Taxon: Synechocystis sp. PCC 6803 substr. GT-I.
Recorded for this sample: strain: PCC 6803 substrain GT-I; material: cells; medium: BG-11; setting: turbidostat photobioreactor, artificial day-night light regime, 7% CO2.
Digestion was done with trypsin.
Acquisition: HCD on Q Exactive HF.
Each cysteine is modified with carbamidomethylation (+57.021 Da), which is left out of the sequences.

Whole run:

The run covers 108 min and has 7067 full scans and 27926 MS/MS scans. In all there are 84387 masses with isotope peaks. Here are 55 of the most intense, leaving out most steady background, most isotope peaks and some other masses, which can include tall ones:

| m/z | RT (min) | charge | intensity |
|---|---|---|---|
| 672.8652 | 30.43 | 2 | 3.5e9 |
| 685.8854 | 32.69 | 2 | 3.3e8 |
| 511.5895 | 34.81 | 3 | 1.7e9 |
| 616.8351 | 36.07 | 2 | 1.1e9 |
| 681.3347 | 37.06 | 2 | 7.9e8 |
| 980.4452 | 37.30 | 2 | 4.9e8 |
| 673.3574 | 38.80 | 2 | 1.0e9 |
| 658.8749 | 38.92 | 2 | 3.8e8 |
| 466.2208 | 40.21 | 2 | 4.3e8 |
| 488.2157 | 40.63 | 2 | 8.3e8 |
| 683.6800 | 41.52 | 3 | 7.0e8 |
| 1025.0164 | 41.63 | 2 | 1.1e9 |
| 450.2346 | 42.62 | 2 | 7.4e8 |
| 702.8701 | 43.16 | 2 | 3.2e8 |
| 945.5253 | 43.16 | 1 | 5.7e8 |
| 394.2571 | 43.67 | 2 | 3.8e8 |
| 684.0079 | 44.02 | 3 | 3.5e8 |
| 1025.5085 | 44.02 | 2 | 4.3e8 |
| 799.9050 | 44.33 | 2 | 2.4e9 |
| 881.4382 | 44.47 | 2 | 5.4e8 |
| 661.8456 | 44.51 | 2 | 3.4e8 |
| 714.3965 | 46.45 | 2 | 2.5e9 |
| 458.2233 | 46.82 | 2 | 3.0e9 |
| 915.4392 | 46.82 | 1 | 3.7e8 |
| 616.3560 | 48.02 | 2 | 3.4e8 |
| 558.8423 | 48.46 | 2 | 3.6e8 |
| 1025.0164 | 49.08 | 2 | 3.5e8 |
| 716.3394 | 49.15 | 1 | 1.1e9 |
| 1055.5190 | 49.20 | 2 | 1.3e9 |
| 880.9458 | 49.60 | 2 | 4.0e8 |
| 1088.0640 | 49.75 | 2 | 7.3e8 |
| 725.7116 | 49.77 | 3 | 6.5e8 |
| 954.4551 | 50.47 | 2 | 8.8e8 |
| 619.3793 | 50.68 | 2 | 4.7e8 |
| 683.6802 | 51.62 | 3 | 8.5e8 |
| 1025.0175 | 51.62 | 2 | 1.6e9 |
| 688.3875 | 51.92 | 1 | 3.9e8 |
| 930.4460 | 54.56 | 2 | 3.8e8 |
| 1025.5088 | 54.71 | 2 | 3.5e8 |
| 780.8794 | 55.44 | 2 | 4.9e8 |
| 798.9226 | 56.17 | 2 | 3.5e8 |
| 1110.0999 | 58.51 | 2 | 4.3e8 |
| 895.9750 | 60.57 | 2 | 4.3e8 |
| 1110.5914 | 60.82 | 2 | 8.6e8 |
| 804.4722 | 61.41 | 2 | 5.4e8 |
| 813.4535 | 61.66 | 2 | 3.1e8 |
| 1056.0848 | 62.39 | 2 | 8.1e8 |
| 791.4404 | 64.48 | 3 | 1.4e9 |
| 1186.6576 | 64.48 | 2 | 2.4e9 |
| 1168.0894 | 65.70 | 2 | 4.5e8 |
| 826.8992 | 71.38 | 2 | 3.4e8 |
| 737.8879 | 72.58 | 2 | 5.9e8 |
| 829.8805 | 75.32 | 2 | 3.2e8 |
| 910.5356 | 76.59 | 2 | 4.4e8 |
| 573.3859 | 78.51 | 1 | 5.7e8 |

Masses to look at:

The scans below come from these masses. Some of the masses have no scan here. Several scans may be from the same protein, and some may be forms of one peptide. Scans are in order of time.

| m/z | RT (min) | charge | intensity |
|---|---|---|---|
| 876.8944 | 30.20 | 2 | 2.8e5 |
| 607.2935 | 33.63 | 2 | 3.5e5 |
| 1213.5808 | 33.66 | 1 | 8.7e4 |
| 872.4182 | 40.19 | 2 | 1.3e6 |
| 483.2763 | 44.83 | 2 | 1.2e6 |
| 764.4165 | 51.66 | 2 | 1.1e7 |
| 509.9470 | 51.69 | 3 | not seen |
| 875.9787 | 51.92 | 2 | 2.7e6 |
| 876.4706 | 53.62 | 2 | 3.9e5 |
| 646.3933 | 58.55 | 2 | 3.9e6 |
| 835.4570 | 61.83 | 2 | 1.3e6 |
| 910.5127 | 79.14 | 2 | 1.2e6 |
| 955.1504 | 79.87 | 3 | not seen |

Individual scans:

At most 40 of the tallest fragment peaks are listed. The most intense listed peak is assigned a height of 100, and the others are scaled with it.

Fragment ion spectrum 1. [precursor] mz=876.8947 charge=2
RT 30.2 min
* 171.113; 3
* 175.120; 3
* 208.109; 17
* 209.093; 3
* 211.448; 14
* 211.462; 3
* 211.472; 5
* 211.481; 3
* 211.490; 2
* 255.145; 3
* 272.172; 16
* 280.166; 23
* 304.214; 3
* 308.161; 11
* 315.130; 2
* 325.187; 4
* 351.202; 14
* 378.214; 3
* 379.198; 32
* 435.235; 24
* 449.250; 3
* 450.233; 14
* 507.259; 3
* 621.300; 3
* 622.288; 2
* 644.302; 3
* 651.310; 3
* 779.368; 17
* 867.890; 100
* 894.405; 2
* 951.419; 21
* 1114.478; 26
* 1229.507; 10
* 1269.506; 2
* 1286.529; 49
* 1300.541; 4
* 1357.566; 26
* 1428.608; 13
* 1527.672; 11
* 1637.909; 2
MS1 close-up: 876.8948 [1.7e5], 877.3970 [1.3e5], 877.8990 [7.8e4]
Interpreted peaks: 171.113 int. VA; 175.120 y1; 208.109 b2-H2O; 209.093 b2-NH3; 255.145 y2-NH3; 272.172 y2; 308.161 b3-NH3; 315.130 int. AAGD; 325.187 b3; 378.214 b4-H2O; 379.198 b4-NH3; 435.235 y3; 449.250 b5-H2O; 450.233 b5-NH3; 507.259 b6-NH3; 621.300 b7-H2O; 622.288 b7-NH3; 651.310 y5; 779.368 y6; 867.890 precursor-H2O++; 951.419 y8; 1114.478 y9; 1229.507 y10; 1269.506 y11-NH3; 1286.529 y11; 1300.541 b13-H2O; 1357.566 y12; 1428.608 y13; 1527.672 y14
Proposed peptide: QPVAAGDYGDQTDYPR, almost certain
Protein: Slr1512 protein (slr1512, P73953)

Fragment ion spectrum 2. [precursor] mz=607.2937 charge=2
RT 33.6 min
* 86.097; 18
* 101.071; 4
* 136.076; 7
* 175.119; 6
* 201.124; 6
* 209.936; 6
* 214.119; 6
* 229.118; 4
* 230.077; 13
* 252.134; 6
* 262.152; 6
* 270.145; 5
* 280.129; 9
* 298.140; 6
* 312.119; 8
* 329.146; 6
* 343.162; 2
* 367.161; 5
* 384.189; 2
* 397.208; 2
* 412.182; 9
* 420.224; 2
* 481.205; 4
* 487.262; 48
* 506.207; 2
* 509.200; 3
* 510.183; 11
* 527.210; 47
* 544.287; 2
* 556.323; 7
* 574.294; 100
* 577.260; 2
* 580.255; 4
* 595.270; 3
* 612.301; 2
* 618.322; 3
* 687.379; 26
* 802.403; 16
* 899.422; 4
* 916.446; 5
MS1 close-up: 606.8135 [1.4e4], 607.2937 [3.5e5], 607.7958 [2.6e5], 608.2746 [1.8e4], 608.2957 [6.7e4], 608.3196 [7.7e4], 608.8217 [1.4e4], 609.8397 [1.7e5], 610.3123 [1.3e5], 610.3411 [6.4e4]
Interpreted peaks: 86.097 immonium L/I; 101.071 immonium Q; 175.119 y1; 201.124 int. IS; 214.119 int. VN; 229.118 int. DI; 230.077 int. ND; 262.152 y2; 270.145 a3; 280.129 b3-H2O; 298.140 b3; 329.146 int. VND; 343.162 int. NDI; 384.189 a4; 412.182 b4; 487.262 y4; 509.200 b5-H2O; 510.183 b5-NH3; 527.210 b5; 574.294 y5; 687.379 y6; 802.403 y7; 899.422 y8-NH3; 916.446 y8
Proposed peptide: (pyro)-QSVNDISPQSR, almost certain
Protein: DNA gyrase subunit A (gyrA, Q55738)

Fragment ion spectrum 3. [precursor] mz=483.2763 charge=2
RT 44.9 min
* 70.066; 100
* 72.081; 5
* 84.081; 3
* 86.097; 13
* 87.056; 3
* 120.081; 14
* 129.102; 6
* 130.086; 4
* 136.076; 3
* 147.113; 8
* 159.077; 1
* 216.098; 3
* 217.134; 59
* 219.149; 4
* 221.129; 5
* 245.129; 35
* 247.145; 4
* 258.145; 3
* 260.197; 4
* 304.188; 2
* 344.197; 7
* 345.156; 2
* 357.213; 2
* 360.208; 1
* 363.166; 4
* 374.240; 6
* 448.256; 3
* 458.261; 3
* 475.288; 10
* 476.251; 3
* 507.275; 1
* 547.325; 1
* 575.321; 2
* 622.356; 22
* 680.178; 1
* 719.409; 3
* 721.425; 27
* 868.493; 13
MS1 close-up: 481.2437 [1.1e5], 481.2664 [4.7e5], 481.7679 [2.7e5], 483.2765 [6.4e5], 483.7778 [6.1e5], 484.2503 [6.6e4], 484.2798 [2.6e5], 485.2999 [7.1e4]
Interpreted peaks: 70.066 immonium P; 72.081 immonium V; 84.081 immonium K-NH3; 86.097 immonium L/I; 87.056 immonium N; 120.081 immonium F; 129.102 y1-H2O; 130.086 y1-NH3; 147.113 y1; 216.098 int. TN; 217.134 a2; 219.149 int. FV-CO; 245.129 b2; 247.145 int. FV; 260.197 y2; 344.197 b3; 345.156 int. FTN-H2O; 357.213 y3-NH3; 363.166 int. FTN; 374.240 y3; 458.261 y4-NH3; 475.288 y4; 476.251 int. FTNL; 622.356 y5; 721.425 y6; 868.493 y7
Proposed peptide: PFVFTNLK, highly likely

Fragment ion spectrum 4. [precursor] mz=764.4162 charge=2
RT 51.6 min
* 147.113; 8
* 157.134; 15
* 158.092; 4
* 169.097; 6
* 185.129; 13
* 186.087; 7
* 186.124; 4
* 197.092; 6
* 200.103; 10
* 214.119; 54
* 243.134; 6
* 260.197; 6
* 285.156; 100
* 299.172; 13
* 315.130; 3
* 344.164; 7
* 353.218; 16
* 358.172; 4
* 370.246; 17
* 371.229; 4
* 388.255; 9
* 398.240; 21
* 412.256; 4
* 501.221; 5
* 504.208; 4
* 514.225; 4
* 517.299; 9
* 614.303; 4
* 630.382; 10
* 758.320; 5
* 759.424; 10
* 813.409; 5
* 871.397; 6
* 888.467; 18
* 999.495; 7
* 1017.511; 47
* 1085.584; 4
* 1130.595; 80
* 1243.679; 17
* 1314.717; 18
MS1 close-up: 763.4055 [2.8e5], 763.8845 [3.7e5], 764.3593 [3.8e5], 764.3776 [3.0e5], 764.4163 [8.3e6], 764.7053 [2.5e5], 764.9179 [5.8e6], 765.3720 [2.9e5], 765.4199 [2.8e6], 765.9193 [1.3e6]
Interpreted peaks: 147.113 y1; 157.134 int. AI-CO; 158.092 int. NA-CO; 185.129 int. AI; 186.087 int. NA; 186.124 a2; 197.092 b2-NH3; 214.119 b2; 243.134 int. IE; 260.197 y2; 285.156 b3; 299.172 int. NAI; 370.246 y3-H2O; 371.229 y3-NH3; 388.255 y3; 398.240 b4; 412.256 int. NAII; 501.221 int. IEEE; 517.299 y4; 630.382 y5; 759.424 y6; 888.467 y7; 999.495 y8-H2O; 1017.511 y8; 1130.595 y9; 1243.679 y10; 1314.717 y11
Proposed peptide: VNAIIEEELEQIK, almost certain
Protein: DNA gyrase subunit A (gyrA, Q55738)

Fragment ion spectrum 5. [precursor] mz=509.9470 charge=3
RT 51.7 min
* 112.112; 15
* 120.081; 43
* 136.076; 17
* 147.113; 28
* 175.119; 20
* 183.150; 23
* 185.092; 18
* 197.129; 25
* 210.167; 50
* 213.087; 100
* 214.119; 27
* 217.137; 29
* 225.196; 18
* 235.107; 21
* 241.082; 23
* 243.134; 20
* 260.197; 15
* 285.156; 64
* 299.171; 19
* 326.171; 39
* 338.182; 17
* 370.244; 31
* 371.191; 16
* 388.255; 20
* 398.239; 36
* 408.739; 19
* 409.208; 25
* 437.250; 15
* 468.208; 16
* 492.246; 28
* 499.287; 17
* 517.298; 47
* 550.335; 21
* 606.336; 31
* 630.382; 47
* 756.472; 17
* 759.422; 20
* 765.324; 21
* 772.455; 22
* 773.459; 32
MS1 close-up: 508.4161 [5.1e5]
The same neutral mass as scan 4, at another charge and at about the same time. Shared peaks include that scan's b3, b4, y1, y2, y3, y4, y5 and y6.
Interpreted peaks: 147.113 y1; 214.119 b2; 260.197 y2; 285.156 b3; 299.171 int. NAI; 370.244 y3-H2O; 371.191 int. LEQ; 388.255 y3; 398.239 b4; 499.287 y4-H2O; 517.298 y4; 630.382 y5; 759.422 y6
Proposed peptide: VNAIIEEELEQIK, almost certain
Protein: DNA gyrase subunit A (gyrA, Q55738)

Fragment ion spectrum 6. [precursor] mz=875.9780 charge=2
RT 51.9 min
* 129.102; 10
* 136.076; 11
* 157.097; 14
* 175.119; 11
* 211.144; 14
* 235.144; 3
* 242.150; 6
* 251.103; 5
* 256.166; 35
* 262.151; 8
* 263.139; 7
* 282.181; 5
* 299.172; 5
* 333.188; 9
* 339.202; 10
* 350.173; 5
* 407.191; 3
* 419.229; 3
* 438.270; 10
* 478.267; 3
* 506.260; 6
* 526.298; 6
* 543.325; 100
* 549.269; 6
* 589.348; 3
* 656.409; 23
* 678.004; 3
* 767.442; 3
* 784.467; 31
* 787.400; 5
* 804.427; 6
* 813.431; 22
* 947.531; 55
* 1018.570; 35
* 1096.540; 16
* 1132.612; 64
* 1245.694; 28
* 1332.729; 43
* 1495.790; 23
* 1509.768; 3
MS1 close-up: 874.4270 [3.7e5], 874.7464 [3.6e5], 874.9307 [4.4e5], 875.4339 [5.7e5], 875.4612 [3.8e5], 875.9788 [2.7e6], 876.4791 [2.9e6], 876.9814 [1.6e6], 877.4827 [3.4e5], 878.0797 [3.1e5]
Interpreted peaks: 129.102 a2; 136.076 immonium Y; 157.097 b2; 175.119 y1; 211.144 int. IP; 235.144 int. VY-CO; 242.150 int. QI; 251.103 int. YS; 256.166 b3; 262.151 y2; 263.139 int. VY; 282.181 int. PIA; 299.172 int. LNA; 333.188 y3; 339.202 int. QIP; 350.173 int. VYS; 419.229 b4; 478.267 a5; 506.260 b5; 526.298 y5-NH3; 543.325 y5; 656.409 y6; 767.442 y7-NH3; 784.467 y7; 787.400 b8-NH3; 804.427 b8; 947.531 y8; 1018.570 y9; 1132.612 y10; 1245.694 y11; 1332.729 y12; 1495.790 y13
Proposed peptide: GVVYSLNAYQIPIASR, almost certain
Protein: DNA gyrase subunit A (gyrA, Q55738)

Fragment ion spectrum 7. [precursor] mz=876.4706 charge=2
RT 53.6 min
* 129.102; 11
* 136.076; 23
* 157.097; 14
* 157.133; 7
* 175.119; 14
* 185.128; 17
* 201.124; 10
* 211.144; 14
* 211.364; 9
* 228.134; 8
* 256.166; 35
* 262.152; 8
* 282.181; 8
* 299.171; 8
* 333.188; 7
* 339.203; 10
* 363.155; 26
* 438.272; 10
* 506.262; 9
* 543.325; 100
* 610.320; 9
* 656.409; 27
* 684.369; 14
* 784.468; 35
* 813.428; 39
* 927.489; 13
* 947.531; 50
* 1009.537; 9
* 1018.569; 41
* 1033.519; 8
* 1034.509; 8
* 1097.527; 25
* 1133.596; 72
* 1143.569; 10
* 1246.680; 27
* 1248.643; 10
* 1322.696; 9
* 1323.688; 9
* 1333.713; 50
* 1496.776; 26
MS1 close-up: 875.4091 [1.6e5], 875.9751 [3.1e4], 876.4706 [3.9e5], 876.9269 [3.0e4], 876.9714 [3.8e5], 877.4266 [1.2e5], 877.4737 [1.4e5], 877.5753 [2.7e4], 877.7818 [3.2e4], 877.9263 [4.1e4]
Relative to scan 6, this peptide measures about 0.99 Da heavier. Shared peaks include scan 6's y1, y2, y3, y5, y6, y7, y8 and y9. Shifted by that mass: that scan's y10 to 1133.596, y11 to 1246.680, y12 to 1333.713, y13 to 1496.776.
Interpreted peaks: 129.102 a2; 136.076 immonium Y; 157.097 b2; 157.133 int. IA-CO; 175.119 y1; 185.128 int. IA; 201.124 int. SL; 211.144 int. IP; 256.166 b3; 262.152 y2; 282.181 int. PIA; 333.188 y3; 339.203 int. QIP; 506.262 b5; 543.325 y5; 656.409 y6; 784.468 y7; 947.531 y8; 1018.569 y9; 1133.596 y10; 1246.680 y11; 1333.713 y12; 1496.776 y13
Proposed peptide: GVVYSLN(deam)AYQIPIASR, almost certain
Protein: DNA gyrase subunit A (gyrA, Q55738)

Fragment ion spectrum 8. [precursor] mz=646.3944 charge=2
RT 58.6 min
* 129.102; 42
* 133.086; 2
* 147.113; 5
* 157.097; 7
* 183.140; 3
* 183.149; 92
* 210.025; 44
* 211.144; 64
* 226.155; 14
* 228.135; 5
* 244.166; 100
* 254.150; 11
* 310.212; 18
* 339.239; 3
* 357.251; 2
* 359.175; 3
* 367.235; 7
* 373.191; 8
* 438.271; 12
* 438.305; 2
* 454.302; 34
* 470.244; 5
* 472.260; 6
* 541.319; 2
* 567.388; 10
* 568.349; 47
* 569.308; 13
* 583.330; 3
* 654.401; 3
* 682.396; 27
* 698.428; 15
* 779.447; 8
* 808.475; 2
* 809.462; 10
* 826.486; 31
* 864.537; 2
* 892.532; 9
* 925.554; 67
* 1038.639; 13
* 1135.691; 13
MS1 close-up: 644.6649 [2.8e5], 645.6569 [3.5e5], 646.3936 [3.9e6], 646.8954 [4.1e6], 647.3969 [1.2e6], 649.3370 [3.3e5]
Interpreted peaks: 129.102 a2; 147.113 y1; 157.097 b2; 183.149 int. PI-CO; 211.144 int. PI; 226.155 a3; 228.135 int. VQ; 244.166 y2; 254.150 b3; 310.212 int. VPI; 339.239 y3-H2O; 357.251 y3; 359.175 int. VQM; 367.235 b4; 373.191 int. QML; 438.271 int. PIVQ; 454.302 y4; 470.244 int. QMLP; 472.260 int. IVQM; 567.388 y5; 568.349 y10++; 569.308 int. PIVQM; 682.396 int. PIVQML; 698.428 y6; 809.462 y7-NH3; 826.486 y7; 925.554 y8; 1038.639 y9; 1135.691 y10
Proposed peptide: GVPIVQMLPIPK, almost certain
Protein: DNA gyrase subunit A (gyrA, Q55738)

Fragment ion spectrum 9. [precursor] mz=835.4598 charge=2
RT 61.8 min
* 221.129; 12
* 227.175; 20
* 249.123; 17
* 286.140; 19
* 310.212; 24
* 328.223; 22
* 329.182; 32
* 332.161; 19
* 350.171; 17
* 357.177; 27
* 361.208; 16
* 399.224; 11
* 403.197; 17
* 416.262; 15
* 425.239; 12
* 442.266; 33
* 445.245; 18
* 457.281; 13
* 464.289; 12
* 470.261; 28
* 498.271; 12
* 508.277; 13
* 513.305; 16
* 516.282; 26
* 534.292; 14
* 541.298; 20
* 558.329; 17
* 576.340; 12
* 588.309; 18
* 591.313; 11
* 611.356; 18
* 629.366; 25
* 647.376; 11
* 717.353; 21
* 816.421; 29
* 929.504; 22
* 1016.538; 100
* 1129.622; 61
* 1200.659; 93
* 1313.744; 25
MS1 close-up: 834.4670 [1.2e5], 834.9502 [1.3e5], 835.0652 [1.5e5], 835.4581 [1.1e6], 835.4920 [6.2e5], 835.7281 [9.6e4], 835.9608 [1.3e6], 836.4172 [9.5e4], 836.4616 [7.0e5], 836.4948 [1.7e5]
Interpreted peaks: 227.175 int. LI; 286.140 int. N(deam)GL; 329.182 a4; 357.177 b4; 399.224 int. N(deam)GLI; 416.262 y3; 442.266 a5; 470.261 b5; 513.305 a6; 541.298 b6; 588.309 y5; 717.353 y6; 816.421 y7; 929.504 y8; 1016.538 y9; 1129.622 y10; 1200.659 y11; 1313.744 y12
Proposed peptide: AN(deam)GLIAISLVEGDQLR, highly likely
Protein: DNA gyrase subunit A (gyrA, Q55738)

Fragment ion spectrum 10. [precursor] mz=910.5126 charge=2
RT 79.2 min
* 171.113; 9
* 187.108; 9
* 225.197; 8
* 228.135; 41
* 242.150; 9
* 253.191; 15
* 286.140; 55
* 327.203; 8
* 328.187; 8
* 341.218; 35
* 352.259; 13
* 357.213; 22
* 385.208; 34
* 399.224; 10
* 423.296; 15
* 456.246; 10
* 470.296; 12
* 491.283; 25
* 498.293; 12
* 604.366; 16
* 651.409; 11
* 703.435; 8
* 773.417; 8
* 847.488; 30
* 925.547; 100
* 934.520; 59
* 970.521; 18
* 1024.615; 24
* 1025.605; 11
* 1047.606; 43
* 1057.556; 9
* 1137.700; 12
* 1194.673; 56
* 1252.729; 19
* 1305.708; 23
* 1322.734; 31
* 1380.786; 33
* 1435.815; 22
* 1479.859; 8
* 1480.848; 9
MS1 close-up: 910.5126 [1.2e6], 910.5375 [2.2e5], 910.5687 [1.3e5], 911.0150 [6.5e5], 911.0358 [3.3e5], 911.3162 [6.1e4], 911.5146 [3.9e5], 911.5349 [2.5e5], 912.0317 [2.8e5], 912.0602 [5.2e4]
Interpreted peaks: 171.113 b2; 187.108 int. SV; 242.150 int. LQ; 286.140 b3; 328.187 int. LDV; 341.218 int. VLQ; 357.213 a4; 385.208 b4; 456.246 int. DVLQ; 470.296 a5; 491.283 y5; 498.293 b5; 604.366 y6; 703.435 y7; 773.417 b7; 847.488 y9; 934.520 y10; 1047.606 y11; 1194.673 y12; 1305.708 y13-NH3; 1322.734 y13; 1435.815 y14
Proposed peptide: GLDVLQFLSGSVLGSLSK, almost certain
Protein: ATP-dependent 6-phosphofructokinase 2 (pfkA2, Q55988)

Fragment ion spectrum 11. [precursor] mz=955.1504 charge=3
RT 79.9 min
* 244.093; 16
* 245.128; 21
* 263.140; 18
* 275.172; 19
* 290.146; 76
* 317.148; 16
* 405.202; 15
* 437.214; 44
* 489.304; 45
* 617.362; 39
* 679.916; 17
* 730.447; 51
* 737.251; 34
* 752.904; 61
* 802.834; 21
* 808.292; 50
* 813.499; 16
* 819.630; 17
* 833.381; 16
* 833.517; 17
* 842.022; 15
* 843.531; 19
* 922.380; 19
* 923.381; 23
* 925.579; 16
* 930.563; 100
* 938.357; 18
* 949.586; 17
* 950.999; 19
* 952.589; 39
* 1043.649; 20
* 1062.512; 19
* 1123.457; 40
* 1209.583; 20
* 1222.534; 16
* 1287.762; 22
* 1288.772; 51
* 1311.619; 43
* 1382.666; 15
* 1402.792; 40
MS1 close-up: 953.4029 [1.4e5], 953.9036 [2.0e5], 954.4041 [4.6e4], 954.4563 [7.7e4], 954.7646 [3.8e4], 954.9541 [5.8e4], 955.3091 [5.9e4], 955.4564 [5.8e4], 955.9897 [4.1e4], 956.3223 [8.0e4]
Interpreted peaks: 275.172 y2; 489.304 y4; 617.362 y5; 730.447 y6; 843.531 y7; 930.563 y8; 1043.649 y9; 1287.762 y11; 1402.792 y12
Proposed peptide: MN(deam)NLTDQLDTSVQDPFLSLLQTLQK, about even; else MNN(deam)LTDQLDTSVQDPFLSLLQTLQK, less likely; else MNNLTDQ(deam)LDTSVQDPFLSLLQTLQK, less likely; else MNNLTDQLDTSVQ(deam)DPFLSLLQTLQK, less likely
Protein: gluconokinase (slr0207, Q55779)

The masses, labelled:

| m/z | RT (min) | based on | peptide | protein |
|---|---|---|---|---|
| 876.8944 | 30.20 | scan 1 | QPVAAGDYGDQTDYPR | Slr1512 protein (P73953) |
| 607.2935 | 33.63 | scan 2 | (pyro)-QSVNDISPQSR | gyrA |
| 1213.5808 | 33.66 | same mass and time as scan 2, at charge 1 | (pyro)-QSVNDISPQSR | gyrA |
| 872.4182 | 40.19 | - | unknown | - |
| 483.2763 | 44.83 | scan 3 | PFVFTNLK | - |
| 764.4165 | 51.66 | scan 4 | VNAIIEEELEQIK | gyrA |
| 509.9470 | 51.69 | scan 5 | VNAIIEEELEQIK | gyrA |
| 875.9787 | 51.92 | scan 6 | GVVYSLNAYQIPIASR | gyrA |
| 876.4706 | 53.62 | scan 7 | GVVYSLN(deam)AYQIPIASR | gyrA |
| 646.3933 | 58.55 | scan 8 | GVPIVQMLPIPK | gyrA |
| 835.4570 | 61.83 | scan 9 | AN(deam)GLIAISLVEGDQLR | gyrA |
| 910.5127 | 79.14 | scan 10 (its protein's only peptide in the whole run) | GLDVLQFLSGSVLGSLSK | pfkA2 (rests on one peptide) |
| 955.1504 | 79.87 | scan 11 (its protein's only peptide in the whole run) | MN(deam)NLTDQLDTSVQDPFLSLLQTLQK (uncertain) | gluconokinase (Q55779) (rests on one peptide) |

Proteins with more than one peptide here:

- Scans 2, 4, 5, 6, 7, 8 and 9: 5 peptides of DNA gyrase subunit A (gyrA, Q55738). These scans cover residues 468-480, 567-582, 586-597, 638-653 and 811-821 of its 860 residues.